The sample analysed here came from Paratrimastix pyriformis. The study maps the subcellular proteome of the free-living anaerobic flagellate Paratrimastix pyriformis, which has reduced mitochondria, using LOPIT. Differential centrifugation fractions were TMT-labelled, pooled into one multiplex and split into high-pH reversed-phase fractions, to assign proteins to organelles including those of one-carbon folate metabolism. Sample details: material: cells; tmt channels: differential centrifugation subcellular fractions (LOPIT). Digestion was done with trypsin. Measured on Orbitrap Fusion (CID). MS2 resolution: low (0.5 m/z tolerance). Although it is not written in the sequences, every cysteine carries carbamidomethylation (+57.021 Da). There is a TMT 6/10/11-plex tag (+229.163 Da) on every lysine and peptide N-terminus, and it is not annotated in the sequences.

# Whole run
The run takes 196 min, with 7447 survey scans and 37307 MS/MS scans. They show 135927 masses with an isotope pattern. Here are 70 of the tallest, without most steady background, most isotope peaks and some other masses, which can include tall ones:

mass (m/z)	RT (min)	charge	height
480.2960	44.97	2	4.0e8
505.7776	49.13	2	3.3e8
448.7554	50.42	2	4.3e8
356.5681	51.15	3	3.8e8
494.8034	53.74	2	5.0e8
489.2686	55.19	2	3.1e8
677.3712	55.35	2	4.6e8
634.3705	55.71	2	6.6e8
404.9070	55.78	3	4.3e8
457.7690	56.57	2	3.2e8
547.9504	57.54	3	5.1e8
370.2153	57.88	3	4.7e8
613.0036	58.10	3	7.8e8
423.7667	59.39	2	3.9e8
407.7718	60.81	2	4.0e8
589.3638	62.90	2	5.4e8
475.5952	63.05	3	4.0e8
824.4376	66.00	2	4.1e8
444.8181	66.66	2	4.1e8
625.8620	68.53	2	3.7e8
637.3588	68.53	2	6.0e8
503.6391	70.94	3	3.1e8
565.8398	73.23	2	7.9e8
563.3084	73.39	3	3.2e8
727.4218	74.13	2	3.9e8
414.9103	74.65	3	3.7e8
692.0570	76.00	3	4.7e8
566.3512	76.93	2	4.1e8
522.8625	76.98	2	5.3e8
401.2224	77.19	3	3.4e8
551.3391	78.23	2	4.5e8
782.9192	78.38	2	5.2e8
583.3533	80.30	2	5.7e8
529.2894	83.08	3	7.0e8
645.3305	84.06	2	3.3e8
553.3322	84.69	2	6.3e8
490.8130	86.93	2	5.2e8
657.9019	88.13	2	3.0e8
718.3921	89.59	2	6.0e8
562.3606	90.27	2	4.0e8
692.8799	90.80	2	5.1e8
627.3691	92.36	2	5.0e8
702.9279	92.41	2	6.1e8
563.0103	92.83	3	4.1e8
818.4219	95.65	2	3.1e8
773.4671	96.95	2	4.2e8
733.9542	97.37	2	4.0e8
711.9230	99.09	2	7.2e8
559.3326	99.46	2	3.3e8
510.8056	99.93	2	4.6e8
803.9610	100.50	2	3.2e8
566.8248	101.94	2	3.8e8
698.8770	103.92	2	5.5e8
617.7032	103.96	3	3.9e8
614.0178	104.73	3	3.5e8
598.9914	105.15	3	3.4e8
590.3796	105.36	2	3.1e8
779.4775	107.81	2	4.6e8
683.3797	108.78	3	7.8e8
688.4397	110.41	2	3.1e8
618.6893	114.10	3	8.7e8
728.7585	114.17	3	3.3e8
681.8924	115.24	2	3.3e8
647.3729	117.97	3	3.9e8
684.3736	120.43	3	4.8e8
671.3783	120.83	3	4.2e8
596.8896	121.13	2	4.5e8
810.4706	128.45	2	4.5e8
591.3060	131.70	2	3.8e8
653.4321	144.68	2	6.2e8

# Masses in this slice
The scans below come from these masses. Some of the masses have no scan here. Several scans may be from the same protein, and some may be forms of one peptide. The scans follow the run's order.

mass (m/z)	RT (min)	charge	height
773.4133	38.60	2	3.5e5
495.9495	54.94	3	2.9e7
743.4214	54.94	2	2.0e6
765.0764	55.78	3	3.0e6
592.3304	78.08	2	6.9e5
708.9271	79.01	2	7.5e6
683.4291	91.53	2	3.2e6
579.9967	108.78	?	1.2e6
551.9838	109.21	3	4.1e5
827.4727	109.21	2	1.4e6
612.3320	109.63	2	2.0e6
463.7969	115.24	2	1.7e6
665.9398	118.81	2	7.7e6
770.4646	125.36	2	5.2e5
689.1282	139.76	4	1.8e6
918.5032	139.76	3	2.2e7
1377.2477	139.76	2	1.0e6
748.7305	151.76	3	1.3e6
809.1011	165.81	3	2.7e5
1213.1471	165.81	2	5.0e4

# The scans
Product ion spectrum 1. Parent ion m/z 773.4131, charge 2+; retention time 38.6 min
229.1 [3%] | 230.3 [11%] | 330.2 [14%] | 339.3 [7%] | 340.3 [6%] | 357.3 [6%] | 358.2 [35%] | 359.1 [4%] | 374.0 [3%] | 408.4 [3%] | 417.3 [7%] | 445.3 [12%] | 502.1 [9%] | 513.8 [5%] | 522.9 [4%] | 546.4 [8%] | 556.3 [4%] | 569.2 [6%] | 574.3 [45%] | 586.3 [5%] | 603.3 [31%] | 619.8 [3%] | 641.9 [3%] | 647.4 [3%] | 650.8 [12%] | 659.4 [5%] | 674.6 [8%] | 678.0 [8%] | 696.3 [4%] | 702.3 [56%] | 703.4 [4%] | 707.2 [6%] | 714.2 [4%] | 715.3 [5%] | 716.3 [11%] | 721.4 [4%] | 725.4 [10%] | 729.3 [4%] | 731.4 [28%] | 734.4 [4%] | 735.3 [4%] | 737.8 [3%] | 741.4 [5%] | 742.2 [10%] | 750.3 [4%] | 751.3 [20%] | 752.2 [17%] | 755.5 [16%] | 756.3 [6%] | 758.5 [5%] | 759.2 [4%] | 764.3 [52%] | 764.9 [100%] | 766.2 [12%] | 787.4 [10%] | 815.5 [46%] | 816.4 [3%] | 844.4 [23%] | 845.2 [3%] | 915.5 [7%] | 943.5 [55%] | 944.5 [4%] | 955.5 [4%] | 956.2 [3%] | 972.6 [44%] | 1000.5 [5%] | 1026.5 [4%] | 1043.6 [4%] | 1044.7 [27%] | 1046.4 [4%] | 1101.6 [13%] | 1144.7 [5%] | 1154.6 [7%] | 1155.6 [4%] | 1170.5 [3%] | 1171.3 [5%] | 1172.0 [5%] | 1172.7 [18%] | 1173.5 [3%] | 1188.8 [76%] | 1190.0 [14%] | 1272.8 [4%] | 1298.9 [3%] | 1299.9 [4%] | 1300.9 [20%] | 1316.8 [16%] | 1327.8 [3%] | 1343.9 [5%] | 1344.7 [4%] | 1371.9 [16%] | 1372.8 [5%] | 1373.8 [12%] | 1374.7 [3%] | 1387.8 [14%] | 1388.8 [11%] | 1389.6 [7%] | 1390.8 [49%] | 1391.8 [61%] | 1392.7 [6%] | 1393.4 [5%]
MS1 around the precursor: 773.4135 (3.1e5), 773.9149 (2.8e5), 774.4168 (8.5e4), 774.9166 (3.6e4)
ID: QSEQLQTQQAR
Estimated confidence: almost certain, 99%
Lower-ranked matches: none in contention
Protein: DDB1- and CUL4-associated factor 13 (PAPYR_241, A0ABQ8V1Q6)
Assignments:
y2-17 229.1
a1 330.2
b1 358.2
b1 isotope 359.1
a2 417.3
b2 445.3
y4 502.1
a3 546.4
b3-18 556.3
b3 574.3
y5 603.3
b4 702.3
b4 isotope 703.4
y6 731.4
p-18^2+ 764.9
a5 787.4
b5 815.5
b5 isotope 816.4
y7 844.4
y7 isotope 845.2
b6 943.5
b6 isotope 944.5
y8-17 955.5
y8 972.6
b7-18 1026.5
b7 1044.7
y9 1101.6
b8-18 1154.6
y10-18 1170.5
b8 1172.7
y10 1188.8
b9 1300.9
b10 1371.9
b10 isotope 1372.8

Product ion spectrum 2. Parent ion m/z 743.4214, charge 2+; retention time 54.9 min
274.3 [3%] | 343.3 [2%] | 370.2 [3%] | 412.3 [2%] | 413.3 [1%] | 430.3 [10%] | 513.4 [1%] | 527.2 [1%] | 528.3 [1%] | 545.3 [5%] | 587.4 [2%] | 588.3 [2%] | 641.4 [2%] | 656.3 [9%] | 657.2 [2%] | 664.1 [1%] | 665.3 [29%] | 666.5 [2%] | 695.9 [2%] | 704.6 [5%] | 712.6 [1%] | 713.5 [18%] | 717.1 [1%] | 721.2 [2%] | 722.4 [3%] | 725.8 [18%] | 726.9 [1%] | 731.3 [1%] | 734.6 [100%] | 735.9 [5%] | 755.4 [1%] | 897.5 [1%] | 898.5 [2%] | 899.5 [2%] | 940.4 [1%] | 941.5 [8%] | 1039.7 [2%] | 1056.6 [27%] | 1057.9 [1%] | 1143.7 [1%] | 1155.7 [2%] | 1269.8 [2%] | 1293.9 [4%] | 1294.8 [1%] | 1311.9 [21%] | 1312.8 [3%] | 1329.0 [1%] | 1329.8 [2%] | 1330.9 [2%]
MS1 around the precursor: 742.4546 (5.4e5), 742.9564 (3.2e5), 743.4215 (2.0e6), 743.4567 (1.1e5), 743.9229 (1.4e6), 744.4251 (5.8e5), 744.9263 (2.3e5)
ID: LGLQNGEDVRR
Estimated confidence: almost certain, 99%
Lower-ranked matches: none in contention
Protein: Acetyl-CoA synthetase (PAPYR_1269, A0ABQ8UX06)
Assignments:
y3 430.3
y4 545.3
b4 641.4
y5-18 or b10^2+ 656.3
y6-18 713.5
p-18^2+ 734.6
b7 941.5
b8 1056.6
b9 1155.7
b10-18 1293.9
b10-18 isotope 1294.8
b10 1311.9
b10 isotope 1312.8

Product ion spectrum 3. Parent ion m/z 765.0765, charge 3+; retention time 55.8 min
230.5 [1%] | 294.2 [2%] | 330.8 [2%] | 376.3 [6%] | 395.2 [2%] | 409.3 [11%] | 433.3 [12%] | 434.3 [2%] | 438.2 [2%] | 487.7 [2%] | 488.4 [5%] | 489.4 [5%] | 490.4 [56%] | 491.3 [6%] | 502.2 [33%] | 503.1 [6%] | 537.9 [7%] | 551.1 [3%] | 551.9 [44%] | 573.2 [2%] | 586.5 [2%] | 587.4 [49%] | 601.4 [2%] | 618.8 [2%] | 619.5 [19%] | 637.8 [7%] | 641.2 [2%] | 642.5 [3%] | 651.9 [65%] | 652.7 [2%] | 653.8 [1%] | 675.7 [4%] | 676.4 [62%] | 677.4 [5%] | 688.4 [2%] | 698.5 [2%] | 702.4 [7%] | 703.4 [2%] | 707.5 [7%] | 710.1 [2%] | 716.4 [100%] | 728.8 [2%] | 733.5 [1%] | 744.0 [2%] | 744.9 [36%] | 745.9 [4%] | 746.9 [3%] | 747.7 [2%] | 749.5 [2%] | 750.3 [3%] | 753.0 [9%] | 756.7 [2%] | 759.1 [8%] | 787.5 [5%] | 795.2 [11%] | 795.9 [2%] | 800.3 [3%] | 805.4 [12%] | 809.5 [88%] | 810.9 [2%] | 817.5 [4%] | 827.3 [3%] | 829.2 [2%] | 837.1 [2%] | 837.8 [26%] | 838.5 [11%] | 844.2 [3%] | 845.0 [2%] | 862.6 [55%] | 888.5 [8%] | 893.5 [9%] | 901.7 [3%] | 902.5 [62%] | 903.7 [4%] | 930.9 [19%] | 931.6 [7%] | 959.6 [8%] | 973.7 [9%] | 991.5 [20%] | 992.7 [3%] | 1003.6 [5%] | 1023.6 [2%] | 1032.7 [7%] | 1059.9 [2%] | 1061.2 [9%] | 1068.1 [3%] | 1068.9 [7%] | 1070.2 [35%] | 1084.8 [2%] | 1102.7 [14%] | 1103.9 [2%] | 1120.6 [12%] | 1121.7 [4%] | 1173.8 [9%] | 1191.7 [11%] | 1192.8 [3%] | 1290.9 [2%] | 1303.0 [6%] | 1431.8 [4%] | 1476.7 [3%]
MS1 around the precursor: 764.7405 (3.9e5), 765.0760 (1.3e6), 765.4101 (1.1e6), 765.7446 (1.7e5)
ID: KTEGEVAEEGEGEGGK
Estimated confidence: almost certain, 99%
Lower-ranked matches: none in contention
Protein: Nucleolar protein 10 (PAPYR_9278, A0ABQ8UDI8)
Assignments:
y1 376.3
b3^2+ 409.3
y2 433.3
y2 isotope 434.3
y3 490.4
y3 isotope 491.3
b5^2+ 502.2
b6^2+ or y9-18^2+ 551.9
b1 or b7^2+ 587.4
y4 619.5
b8^2+ 651.9
y5 676.4
y5 isotope 677.4
b9^2+ 716.4
b10^2+ 744.9
p-18^3+ 759.1
y6-18 787.5
y6 805.4
b11^2+ 809.5
b3 817.5
b12^2+ 837.8
y7 862.6
b13-18^2+ 893.5
b13^2+ 902.5
b14^2+ 930.9
b15^2+ 959.6
y8 991.5
y8 isotope 992.7
b5 1003.6
b6 1102.7
b6 isotope 1103.9
y9 1120.6
y9 isotope 1121.7
b7 1173.8
y10 1191.7
y10 isotope 1192.8
y11 1290.9
b8 1303.0
b9 1431.8
y13 1476.7

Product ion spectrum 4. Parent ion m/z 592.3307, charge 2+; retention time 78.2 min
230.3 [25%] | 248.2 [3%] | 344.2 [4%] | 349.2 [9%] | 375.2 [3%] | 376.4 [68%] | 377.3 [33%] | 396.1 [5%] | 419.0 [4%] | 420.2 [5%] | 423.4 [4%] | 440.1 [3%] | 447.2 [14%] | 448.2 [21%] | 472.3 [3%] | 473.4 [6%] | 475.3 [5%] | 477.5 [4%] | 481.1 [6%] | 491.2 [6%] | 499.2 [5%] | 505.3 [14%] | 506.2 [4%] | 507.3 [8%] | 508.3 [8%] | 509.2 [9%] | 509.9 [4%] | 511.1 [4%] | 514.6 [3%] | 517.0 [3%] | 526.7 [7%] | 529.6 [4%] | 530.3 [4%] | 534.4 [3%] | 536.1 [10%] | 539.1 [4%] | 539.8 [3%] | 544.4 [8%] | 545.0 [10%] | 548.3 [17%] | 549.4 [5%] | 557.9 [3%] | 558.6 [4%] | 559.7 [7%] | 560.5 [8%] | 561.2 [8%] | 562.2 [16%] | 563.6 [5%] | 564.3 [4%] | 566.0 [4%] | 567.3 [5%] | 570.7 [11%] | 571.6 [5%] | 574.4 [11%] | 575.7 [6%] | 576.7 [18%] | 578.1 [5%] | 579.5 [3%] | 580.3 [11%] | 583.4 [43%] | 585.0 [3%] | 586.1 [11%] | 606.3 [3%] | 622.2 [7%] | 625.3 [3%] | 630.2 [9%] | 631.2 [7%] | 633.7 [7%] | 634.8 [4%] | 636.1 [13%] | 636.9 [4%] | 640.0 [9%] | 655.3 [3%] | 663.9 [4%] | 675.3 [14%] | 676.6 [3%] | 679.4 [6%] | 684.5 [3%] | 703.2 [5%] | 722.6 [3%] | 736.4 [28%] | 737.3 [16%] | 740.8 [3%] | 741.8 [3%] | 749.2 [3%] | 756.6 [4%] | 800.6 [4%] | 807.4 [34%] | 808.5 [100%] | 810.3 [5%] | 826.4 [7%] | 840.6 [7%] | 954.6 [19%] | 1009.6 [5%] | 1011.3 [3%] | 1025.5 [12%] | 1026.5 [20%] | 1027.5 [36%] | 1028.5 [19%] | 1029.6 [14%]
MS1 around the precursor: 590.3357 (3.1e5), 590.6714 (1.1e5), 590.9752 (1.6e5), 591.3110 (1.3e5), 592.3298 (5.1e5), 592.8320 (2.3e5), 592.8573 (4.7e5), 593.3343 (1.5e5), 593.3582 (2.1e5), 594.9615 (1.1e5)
ID: FAGMGDK
Estimated confidence: highly likely, 90%
Lower-ranked matches: none in contention
Protein: Nucleolar protein 10 (PAPYR_9278, A0ABQ8UDI8)
Assignments:
a1 349.2
y1 376.4
a2 420.2
b2 448.2
y2 491.2
b3 505.3
b3 isotope 506.2
y3-18 530.3
y3 548.3
y3 isotope 549.4
p-18^2+ 583.4
b5-18 675.3
y4 679.4
y5 736.4
y5 isotope 737.3
y6 807.4
b6 808.5

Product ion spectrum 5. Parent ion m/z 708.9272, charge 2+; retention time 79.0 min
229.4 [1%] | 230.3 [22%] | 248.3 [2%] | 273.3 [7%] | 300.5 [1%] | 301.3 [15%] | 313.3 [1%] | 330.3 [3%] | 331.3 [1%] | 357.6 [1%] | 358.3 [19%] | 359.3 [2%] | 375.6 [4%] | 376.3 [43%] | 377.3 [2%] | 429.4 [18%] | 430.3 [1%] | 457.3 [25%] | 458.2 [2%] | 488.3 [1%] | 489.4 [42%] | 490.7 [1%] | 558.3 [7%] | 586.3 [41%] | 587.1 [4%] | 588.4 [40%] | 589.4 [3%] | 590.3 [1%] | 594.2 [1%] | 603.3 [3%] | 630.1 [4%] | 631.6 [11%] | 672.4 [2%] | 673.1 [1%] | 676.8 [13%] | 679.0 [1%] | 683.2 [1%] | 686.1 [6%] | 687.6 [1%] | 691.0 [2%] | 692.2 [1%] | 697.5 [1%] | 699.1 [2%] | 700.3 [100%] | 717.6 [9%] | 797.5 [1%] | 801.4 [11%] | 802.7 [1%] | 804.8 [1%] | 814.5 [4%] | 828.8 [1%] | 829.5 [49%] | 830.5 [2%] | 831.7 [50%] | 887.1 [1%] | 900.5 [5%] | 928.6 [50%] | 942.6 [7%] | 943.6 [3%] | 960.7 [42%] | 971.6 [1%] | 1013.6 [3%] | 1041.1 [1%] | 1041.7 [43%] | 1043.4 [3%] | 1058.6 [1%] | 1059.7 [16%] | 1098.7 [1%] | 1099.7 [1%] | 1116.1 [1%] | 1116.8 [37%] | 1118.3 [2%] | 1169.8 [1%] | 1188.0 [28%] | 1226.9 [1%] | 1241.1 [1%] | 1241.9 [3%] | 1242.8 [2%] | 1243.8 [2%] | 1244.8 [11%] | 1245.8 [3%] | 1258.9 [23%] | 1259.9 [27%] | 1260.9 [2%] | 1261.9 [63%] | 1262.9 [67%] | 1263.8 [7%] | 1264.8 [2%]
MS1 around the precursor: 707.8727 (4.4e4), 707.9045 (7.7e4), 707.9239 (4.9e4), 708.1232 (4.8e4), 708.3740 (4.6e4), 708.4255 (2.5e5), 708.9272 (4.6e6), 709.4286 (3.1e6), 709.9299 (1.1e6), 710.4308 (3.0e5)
ID: AGVENEVLK
Estimated confidence: almost certain, 99%
Lower-ranked matches: none in contention
Protein: DDB1- and CUL4-associated factor 13 (PAPYR_241, A0ABQ8V1Q6)
Assignments:
a1 273.3
b1 301.3
a2 330.3
b2 358.3
y1 376.3
y1 isotope 377.3
a3 429.4
b3 457.3
b3 isotope 458.2
y2 489.4
a4 558.3
b4 586.3
b4 isotope 587.1
y3 588.4
y3 isotope 589.4
a5 672.4
p-18^2+ 700.3
y4 717.6
a6 801.4
y5-17 814.5
b6 829.5
b6 isotope 830.5
y5 831.7
a7 900.5
b7 928.6
y6-18 942.6
y6 960.7
a8 1013.6
b8 1041.7
y7 1059.7
y8 1116.8

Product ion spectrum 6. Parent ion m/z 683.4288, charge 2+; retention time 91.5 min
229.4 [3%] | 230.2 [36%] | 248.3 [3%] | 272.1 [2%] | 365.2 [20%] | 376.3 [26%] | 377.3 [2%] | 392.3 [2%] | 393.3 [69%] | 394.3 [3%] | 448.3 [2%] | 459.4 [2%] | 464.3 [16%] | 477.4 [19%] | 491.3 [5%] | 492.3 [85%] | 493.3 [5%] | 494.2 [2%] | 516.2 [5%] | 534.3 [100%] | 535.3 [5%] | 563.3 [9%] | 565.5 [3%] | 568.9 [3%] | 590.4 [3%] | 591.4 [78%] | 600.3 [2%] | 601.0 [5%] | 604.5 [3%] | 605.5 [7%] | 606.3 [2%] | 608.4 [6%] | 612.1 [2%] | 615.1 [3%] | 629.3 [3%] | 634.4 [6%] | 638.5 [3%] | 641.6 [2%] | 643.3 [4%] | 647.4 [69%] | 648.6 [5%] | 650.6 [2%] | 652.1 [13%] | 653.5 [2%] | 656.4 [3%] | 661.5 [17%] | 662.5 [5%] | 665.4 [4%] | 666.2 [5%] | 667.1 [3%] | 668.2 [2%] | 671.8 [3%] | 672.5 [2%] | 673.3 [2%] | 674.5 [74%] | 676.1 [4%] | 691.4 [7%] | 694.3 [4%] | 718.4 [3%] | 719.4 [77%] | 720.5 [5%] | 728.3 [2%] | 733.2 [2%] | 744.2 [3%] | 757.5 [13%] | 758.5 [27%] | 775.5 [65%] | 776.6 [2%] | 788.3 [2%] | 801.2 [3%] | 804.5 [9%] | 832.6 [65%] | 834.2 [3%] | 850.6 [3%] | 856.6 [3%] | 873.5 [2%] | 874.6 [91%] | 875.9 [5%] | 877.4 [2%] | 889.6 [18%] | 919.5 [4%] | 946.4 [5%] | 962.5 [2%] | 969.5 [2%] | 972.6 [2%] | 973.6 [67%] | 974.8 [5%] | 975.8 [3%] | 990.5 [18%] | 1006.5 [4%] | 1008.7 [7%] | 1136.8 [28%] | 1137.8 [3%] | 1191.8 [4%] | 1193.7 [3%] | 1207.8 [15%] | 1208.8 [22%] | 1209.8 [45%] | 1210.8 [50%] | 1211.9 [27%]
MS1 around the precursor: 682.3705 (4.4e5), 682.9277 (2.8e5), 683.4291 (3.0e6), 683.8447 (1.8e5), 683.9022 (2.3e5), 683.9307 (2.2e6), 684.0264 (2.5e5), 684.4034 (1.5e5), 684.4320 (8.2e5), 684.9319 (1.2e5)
ID: YVVQLGTK
Estimated confidence: almost certain, 99%
Lower-ranked matches: none in contention
Protein: Nucleolar protein 10 (PAPYR_9278, A0ABQ8UDI8)
Assignments:
a1 365.2
y1 376.3
y1 isotope 377.3
b1 393.3
b1 isotope 394.3
a2 464.3
y2 477.4
b2 492.3
b2 isotope 493.3
y3 534.3
y3 isotope 535.3
a3 563.3
b3 591.4
y4 647.4
p-18^2+ 674.5
a4 691.4
b4 719.4
b4 isotope 720.5
y5-18 757.5
y5-17 758.5
y5 775.5
y5 isotope 776.6
a5 804.5
b5 832.6
y6-18 856.6
y6 874.6
b6 889.6
b7-18 972.6
y7 973.6
y7 isotope 974.8
b7 990.5

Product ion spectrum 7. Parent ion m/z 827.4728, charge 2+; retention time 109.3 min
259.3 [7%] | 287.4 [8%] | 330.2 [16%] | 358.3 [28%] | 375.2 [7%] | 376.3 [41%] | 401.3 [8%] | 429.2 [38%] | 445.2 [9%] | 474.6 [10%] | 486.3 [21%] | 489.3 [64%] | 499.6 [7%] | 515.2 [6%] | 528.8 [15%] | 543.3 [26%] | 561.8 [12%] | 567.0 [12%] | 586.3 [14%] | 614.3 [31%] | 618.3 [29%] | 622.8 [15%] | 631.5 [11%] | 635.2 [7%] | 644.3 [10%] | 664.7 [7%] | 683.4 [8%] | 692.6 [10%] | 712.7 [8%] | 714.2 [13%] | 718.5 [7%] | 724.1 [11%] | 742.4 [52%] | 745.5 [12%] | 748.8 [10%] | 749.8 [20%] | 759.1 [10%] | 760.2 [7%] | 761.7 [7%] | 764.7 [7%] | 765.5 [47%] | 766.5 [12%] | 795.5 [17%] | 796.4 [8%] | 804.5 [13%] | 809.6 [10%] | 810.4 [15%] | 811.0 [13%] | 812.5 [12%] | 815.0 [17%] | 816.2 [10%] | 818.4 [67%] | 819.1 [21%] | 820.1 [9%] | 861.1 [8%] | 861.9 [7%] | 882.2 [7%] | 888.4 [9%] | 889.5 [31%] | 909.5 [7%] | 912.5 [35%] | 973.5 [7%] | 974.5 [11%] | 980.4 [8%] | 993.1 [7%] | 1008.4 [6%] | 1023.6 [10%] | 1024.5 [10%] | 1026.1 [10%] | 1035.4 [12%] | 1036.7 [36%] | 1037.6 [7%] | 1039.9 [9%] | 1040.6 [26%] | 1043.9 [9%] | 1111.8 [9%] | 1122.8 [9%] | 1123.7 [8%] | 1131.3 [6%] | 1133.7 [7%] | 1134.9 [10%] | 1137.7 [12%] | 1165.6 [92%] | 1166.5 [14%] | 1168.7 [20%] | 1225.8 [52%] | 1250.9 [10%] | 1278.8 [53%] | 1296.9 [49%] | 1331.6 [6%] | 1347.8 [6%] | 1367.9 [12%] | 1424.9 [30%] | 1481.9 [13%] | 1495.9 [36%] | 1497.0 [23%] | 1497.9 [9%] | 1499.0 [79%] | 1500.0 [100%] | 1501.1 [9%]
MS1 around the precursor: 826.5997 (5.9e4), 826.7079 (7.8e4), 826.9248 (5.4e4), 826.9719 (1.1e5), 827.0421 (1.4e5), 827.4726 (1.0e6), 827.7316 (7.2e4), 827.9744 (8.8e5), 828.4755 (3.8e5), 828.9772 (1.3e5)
ID: GAAGGAQFFELK
Estimated confidence: almost certain, 99%
Lower-ranked matches: none in contention
Protein: Nucleolar protein 10 (PAPYR_9278, A0ABQ8UDI8)
Assignments:
a1 259.3
b1 287.4
a2 330.2
b2 358.3
y1 376.3
a3 401.3
b3 429.2
b4 486.3
y2 489.3
a5 515.2
b5 543.3
b6 614.3
y3 618.3
b7 742.4
y4 765.5
y4 isotope 766.5
p-18^2+ 818.4
b8 889.5
y5 912.5
y6-17 1023.6
b9 1036.7
b9 isotope 1037.6
y6 1040.6
y7 1111.8
b10 1165.6
b10 isotope 1166.5
y8 1168.7
y9 1225.8
b11 1278.8
y10 1296.9
y11 1367.9

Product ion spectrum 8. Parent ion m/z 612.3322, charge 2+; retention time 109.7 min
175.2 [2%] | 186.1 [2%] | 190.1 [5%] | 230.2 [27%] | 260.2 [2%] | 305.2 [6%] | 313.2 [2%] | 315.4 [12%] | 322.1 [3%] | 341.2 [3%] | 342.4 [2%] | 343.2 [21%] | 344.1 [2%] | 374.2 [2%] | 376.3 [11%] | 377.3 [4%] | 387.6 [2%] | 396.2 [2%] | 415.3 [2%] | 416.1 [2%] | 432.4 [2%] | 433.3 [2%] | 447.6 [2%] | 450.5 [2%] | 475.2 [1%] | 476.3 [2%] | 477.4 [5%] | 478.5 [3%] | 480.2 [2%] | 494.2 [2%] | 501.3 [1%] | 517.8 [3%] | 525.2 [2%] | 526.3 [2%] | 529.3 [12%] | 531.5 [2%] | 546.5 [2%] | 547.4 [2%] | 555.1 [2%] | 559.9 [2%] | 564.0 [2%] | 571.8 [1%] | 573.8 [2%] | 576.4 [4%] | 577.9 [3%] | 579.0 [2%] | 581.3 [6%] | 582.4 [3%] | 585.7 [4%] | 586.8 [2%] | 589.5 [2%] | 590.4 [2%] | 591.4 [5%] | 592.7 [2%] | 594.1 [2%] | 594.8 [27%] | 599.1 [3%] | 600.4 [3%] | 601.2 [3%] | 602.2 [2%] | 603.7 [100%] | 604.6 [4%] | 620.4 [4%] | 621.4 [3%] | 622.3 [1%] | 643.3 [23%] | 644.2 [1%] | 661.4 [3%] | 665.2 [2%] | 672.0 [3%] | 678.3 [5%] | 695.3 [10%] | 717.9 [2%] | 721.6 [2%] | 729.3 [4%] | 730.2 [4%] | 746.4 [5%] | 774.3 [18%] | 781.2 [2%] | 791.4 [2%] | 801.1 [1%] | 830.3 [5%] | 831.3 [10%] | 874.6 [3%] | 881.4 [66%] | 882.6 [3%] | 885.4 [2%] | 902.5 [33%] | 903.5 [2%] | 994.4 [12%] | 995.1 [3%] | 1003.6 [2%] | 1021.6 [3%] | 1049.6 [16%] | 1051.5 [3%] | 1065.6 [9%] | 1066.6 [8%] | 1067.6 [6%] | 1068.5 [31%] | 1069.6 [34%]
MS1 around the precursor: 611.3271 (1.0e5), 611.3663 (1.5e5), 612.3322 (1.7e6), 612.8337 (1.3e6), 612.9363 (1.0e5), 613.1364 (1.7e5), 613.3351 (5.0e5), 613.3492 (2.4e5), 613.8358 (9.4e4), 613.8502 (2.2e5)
ID: IWNMQFR
Estimated confidence: almost certain, 99%
Lower-ranked matches: none in contention
Protein: DDB1- and CUL4-associated factor 13 (PAPYR_241, A0ABQ8V1Q6)
Assignments:
y1 175.2
y2-17 305.2
a1 315.4
y2 322.1
b1 343.2
b2 529.3
y4 581.3
y4 isotope 582.4
p-18^2+ 603.7
b3 643.3
b3 isotope 644.2
y5-17 678.3
y5 695.3
a4 746.4
b4 774.3
y6 881.4
b5 902.5
b5 isotope 903.5
a6 1021.6
b6 1049.6

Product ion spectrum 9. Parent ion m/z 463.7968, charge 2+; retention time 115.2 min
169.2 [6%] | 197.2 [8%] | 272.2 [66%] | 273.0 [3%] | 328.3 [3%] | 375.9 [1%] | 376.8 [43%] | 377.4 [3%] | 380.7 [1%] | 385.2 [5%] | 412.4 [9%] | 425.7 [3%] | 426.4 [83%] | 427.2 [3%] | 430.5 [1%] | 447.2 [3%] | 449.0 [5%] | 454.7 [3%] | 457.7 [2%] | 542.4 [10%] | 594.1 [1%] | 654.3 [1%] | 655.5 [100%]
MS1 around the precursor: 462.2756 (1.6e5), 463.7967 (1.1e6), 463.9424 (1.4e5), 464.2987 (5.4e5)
ID: LAQLPVG
Estimated confidence: about even, 40%
Lower-ranked matches: none in contention
Protein: General transcription factor TFIIB (PAPYR_5375, A0ABQ8UHY4), if the peptide is right
Assignments:
y3 272.2
y4 385.2
b3 542.4
b4 655.5

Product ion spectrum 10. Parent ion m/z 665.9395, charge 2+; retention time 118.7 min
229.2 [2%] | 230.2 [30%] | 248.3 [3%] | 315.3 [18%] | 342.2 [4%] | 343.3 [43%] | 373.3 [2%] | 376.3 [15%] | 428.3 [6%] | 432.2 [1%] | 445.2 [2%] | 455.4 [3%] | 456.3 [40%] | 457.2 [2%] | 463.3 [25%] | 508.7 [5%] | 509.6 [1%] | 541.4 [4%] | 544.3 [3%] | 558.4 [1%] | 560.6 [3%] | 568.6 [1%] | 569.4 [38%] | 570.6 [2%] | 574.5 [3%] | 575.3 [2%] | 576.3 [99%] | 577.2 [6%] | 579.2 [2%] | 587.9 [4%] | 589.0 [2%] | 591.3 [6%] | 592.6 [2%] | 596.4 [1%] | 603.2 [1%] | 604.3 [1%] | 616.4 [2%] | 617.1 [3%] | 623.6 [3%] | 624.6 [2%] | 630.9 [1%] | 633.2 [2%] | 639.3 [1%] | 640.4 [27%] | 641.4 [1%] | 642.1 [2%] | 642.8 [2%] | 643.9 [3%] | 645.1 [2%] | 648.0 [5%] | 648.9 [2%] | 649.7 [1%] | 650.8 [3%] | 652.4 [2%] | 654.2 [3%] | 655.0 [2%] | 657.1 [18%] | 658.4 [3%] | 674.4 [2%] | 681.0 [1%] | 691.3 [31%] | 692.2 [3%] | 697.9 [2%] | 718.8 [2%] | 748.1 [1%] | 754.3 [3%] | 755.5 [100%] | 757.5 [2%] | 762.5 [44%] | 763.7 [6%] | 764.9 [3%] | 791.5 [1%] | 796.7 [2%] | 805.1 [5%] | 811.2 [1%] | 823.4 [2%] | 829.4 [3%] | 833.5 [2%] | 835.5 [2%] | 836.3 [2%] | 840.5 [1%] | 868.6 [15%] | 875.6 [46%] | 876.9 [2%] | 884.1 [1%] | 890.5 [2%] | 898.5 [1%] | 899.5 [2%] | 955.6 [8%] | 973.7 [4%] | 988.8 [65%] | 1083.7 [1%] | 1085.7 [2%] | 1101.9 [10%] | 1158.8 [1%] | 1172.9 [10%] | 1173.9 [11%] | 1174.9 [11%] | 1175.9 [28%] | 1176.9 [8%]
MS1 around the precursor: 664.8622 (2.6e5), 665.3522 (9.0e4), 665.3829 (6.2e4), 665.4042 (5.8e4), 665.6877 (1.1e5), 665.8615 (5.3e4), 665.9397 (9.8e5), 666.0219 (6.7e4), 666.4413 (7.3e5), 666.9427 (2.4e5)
ID: IILADLSK
Estimated confidence: almost certain, 99%
Lower-ranked matches: none in contention
Protein: Acetyl-CoA synthetase (PAPYR_1269, A0ABQ8UX06)
Assignments:
a1 315.3
b1 343.3
y1 376.3
a2 428.3
b2 456.3
b2 isotope 457.2
y2 463.3
a3 541.4
b3 569.4
b3 isotope 570.6
y3 576.3
y3 isotope 577.2
b4 640.4
b4 isotope 641.4
p-18^2+ 657.1
y4-17 674.4
y4 691.3
y4 isotope 692.2
b5 755.5
y5 762.5
b6 868.6
y6 875.6
b7 955.6
y7 988.8

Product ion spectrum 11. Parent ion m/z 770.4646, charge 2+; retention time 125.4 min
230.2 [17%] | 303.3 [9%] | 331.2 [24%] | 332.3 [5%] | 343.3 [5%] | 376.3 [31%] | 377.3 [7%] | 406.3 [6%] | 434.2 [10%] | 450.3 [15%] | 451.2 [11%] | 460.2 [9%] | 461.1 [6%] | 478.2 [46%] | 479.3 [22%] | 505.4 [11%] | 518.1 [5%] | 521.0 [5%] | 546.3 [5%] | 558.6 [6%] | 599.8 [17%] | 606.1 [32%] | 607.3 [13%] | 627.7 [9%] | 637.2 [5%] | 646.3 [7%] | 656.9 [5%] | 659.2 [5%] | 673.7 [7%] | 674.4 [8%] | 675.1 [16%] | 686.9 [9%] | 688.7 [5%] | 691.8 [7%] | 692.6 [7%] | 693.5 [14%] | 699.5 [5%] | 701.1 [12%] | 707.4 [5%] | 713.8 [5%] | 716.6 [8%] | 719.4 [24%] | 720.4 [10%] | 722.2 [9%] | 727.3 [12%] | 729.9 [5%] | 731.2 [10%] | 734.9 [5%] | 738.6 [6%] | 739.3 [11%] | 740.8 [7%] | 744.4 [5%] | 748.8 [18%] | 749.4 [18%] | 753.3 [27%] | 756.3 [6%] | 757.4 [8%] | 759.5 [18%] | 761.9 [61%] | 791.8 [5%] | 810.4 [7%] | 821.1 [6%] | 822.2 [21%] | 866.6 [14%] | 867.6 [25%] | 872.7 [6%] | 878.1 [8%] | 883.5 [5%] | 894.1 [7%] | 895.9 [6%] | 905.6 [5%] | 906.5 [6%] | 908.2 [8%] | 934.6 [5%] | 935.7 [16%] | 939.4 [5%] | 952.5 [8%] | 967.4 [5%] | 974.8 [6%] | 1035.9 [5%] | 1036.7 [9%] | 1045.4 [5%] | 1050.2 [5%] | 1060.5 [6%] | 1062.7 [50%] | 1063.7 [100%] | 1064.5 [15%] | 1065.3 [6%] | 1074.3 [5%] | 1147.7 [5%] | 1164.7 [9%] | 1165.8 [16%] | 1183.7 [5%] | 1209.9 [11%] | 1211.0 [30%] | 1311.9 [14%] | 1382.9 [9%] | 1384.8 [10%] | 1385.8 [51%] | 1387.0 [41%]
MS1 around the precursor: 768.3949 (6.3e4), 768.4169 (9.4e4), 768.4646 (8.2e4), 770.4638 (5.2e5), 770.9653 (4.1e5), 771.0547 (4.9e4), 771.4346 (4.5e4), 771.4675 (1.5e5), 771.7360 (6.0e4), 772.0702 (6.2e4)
ID: TFPVFLTEK
Estimated confidence: almost certain, 99%
Lower-ranked matches: none in contention
Protein: Nucleolar protein 10 (PAPYR_9278, A0ABQ8UDI8)
Assignments:
a1 303.3
b1 331.2
y1 376.3
y1 isotope 377.3
a2 450.3
b2 478.2
y2 505.4
b4 674.4
y4 719.4
y4 isotope 720.4
p-18^2+ 761.9
y5 866.6
b6 934.6
y7 1062.7
b8 1164.7

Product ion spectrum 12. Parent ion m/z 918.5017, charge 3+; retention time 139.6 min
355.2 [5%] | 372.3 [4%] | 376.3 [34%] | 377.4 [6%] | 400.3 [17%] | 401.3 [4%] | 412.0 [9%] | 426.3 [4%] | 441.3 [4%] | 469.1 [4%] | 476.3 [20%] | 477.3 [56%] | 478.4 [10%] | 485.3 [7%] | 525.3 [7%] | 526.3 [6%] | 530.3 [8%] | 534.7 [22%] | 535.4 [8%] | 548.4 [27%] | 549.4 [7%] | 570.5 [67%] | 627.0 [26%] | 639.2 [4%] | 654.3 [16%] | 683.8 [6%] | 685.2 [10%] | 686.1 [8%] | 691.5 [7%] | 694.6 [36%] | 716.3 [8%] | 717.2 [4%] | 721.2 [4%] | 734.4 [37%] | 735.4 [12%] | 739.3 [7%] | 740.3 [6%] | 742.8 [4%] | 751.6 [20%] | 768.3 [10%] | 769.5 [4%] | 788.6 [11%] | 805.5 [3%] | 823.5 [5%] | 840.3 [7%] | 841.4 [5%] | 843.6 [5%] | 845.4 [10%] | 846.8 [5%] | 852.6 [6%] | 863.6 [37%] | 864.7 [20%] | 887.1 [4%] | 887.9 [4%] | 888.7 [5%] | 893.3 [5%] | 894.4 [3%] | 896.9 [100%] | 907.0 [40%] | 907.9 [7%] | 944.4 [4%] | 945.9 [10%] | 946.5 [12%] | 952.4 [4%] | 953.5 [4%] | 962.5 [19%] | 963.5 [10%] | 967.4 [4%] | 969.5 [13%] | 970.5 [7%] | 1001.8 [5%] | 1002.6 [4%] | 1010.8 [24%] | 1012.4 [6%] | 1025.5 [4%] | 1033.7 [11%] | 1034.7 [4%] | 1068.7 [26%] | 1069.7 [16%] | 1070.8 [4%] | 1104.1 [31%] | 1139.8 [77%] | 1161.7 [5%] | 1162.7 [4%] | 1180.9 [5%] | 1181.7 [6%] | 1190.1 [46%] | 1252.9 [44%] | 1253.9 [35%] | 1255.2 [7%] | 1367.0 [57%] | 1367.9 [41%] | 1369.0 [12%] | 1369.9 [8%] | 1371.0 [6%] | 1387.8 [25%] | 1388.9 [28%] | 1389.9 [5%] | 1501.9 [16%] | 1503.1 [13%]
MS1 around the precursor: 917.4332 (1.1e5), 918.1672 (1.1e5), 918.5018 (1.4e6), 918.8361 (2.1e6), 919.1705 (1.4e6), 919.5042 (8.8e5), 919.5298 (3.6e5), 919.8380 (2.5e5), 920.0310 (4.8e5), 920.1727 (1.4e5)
ID: GLPGGQTEVALNPEQAVEWATK
Estimated confidence: almost certain, 99%
Lower-ranked matches: none in contention
Protein: Acetyl-CoA synthetase (PAPYR_1269, A0ABQ8UX06)
Assignments:
a2 372.3
y1 376.3
y1 isotope 377.4
b2 400.3
b2 isotope 401.3
y2 477.3
y2 isotope 478.4
y3 548.4
y3 isotope 549.4
b10^2+ 570.5
b11^2+ 627.0
y10^2+ 694.6
y4 734.4
y4 isotope 735.4
y11^2+ 751.6
b7-17 823.5
y13^2+ 843.6
y5-18 845.4
y5 863.6
y5 isotope 864.7
b16^2+ 896.9
y6 962.5
y6 isotope 963.5
b8 969.5
b8 isotope 970.5
b18^2+ 1010.8
y7 1033.7
y7 isotope 1034.7
b9 1068.7
b9 isotope 1069.7
b19^2+ 1104.1
y8 1161.7
y8 isotope 1162.7
b11 1252.9
b11 isotope 1253.9
b12 1367.0
b12 isotope 1367.9
y10 1387.8
y10 isotope 1388.9
y11 1501.9
y11 isotope 1503.1

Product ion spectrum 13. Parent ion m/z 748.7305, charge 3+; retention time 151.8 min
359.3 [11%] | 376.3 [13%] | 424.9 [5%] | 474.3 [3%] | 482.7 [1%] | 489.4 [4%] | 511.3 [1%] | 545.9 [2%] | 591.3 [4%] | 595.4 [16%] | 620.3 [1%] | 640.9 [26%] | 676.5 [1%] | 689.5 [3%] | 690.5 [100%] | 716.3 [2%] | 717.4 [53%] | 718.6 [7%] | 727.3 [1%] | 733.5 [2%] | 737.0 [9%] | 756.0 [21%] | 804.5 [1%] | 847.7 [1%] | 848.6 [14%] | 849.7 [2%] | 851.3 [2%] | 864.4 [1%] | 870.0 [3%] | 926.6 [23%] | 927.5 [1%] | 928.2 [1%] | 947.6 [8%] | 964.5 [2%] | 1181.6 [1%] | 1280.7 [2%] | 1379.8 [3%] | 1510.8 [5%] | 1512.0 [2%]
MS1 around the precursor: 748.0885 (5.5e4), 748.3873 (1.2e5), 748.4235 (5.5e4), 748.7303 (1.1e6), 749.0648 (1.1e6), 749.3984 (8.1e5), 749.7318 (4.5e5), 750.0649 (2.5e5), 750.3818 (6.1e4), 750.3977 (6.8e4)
ID: CGADAFLGCVVM(ox)PMIK isolated at M+1
Estimated confidence: about even, 55%
Lower-ranked matches: CGADAFLGCVVMPM(ox)IK isolated at M+1 - less likely, 35%
Protein: Acetyl-CoA synthetase (PAPYR_1269, A0ABQ8UX06)
Assignments, taking the likeliest candidate:
y1-17 or y4^2+ 359.3
y1 376.3
y2 489.4
b9^2+ 591.3
b11^2+ 690.5
y4 717.4
y4 isotope 718.6
b7 964.5
b9 1181.6
b10 1280.7
b11 1379.8

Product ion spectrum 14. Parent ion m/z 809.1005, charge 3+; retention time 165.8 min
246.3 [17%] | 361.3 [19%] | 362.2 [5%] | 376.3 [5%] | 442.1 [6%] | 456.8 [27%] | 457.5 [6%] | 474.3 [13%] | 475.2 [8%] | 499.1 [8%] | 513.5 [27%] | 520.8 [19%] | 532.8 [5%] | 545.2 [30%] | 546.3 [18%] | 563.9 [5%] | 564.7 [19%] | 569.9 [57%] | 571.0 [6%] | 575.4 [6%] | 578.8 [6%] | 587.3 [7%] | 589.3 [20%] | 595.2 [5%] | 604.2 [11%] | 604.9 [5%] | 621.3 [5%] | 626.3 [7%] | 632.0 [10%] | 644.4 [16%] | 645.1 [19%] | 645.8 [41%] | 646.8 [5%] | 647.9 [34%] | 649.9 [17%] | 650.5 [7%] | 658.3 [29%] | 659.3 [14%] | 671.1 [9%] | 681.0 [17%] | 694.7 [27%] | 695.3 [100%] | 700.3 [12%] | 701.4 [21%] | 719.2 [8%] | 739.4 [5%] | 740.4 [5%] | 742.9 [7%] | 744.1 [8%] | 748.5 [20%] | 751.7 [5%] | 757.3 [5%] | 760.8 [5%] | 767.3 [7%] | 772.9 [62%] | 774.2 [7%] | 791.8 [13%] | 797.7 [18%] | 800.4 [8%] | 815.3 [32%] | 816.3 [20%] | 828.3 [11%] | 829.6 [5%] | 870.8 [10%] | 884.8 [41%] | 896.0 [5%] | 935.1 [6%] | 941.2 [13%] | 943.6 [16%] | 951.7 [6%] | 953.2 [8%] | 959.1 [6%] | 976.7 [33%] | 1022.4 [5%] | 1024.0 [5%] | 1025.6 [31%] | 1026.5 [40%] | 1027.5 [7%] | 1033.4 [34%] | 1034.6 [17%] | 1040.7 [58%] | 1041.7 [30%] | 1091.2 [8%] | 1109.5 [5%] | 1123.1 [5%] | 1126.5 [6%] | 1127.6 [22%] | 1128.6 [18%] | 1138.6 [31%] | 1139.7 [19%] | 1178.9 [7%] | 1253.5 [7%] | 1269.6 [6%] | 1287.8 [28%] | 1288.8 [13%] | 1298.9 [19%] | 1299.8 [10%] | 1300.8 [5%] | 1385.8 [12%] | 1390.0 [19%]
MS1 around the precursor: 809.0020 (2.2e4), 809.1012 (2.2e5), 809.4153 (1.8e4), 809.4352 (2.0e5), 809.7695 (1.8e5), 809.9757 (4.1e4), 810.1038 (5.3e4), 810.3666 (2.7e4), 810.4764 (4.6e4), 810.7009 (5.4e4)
ID: ELDIN(deam)PLLCSPDGILALDAR
Estimated confidence: highly likely, 95%
Lower-ranked matches: none in contention
Protein: Acetyl-CoA synthetase (PAPYR_1269, A0ABQ8UX06)
Assignments:
y2 246.3
y3 361.3
y3 isotope 362.2
y4 474.3
y10^2+ 520.8
y5 545.2
y11^2+ 564.7
b8^2+ 569.9
b3 587.3
y12^2+ 644.4
y6 658.3
y6 isotope 659.3
b4 700.3
y14-18^2+ 748.5
y14^2+ 757.3
b5 815.3
b5 isotope 816.3
y8 or b13^2+ 828.3
b14^2+ 884.8
b15^2+ 941.2
y9 943.6
b16^2+ 976.7
b17-18^2+ 1024.0
b7 1025.6
b17^2+ 1033.4
y10 1040.7
y10 isotope 1041.7
y11 1127.6
y11 isotope 1128.6
b8 1138.6
b8 isotope 1139.7
y12-18 1269.6
b9 1298.9
b9 isotope 1299.8
b10 1385.8

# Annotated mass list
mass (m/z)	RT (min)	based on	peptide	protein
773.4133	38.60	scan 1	QSEQLQTQQAR	DDB1- and CUL4-associated factor 13 (A0ABQ8V1Q6)
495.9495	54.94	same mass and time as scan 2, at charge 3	LGLQNGEDVRR	Acetyl-CoA synthetase (A0ABQ8UX06)
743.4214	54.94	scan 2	LGLQNGEDVRR	Acetyl-CoA synthetase (A0ABQ8UX06)
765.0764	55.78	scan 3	KTEGEVAEEGEGEGGK	Nucleolar protein 10 (A0ABQ8UDI8)
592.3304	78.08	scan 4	FAGMGDK	Nucleolar protein 10 (A0ABQ8UDI8)
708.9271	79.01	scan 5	AGVENEVLK	DDB1- and CUL4-associated factor 13 (A0ABQ8V1Q6)
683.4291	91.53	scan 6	YVVQLGTK	Nucleolar protein 10 (A0ABQ8UDI8)
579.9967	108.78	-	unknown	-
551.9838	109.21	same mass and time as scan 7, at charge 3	GAAGGAQFFELK	Nucleolar protein 10 (A0ABQ8UDI8)
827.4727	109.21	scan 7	GAAGGAQFFELK	Nucleolar protein 10 (A0ABQ8UDI8)
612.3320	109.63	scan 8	IWNMQFR	DDB1- and CUL4-associated factor 13 (A0ABQ8V1Q6)
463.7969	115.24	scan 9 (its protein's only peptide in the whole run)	LAQLPVG (only a guess)	General transcription factor TFIIB (A0ABQ8UHY4), if the peptide is right (rests on one peptide)
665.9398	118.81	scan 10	IILADLSK	Acetyl-CoA synthetase (A0ABQ8UX06)
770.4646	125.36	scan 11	TFPVFLTEK	Nucleolar protein 10 (A0ABQ8UDI8)
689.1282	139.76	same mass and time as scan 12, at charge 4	GLPGGQTEVALNPEQAVEWATK	Acetyl-CoA synthetase (A0ABQ8UX06)
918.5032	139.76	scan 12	GLPGGQTEVALNPEQAVEWATK	Acetyl-CoA synthetase (A0ABQ8UX06)
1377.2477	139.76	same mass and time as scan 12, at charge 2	GLPGGQTEVALNPEQAVEWATK	Acetyl-CoA synthetase (A0ABQ8UX06)
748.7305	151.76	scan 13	CGADAFLGCVVM(ox)PMIK isolated at M+1 (site uncertain)	Acetyl-CoA synthetase (A0ABQ8UX06)
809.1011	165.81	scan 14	ELDIN(deam)PLLCSPDGILALDAR	Acetyl-CoA synthetase (A0ABQ8UX06)
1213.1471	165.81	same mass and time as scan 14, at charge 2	ELDIN(deam)PLLCSPDGILALDAR	Acetyl-CoA synthetase (A0ABQ8UX06)

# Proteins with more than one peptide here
- Scans 1, 5 and 8: 3 peptides of DDB1- and CUL4-associated factor 13 (PAPYR_241, A0ABQ8V1Q6). These scans cover residues 85-91, 137-145 and 151-161 of its 595 residues.
- Scans 2, 10, 12, 13 and 14: 5 peptides of Acetyl-CoA synthetase (PAPYR_1269, A0ABQ8UX06). These scans cover residues 639-660, 685-695, 708-723 and 817-844 of its 862 residues.
- Scans 3, 4, 6, 7 and 11: 5 peptides of Nucleolar protein 10 (PAPYR_9278, A0ABQ8UDI8). These scans cover residues 11-19, 486-501, 797-808, 1079-1086 and 1200-1206 of its 1216 residues.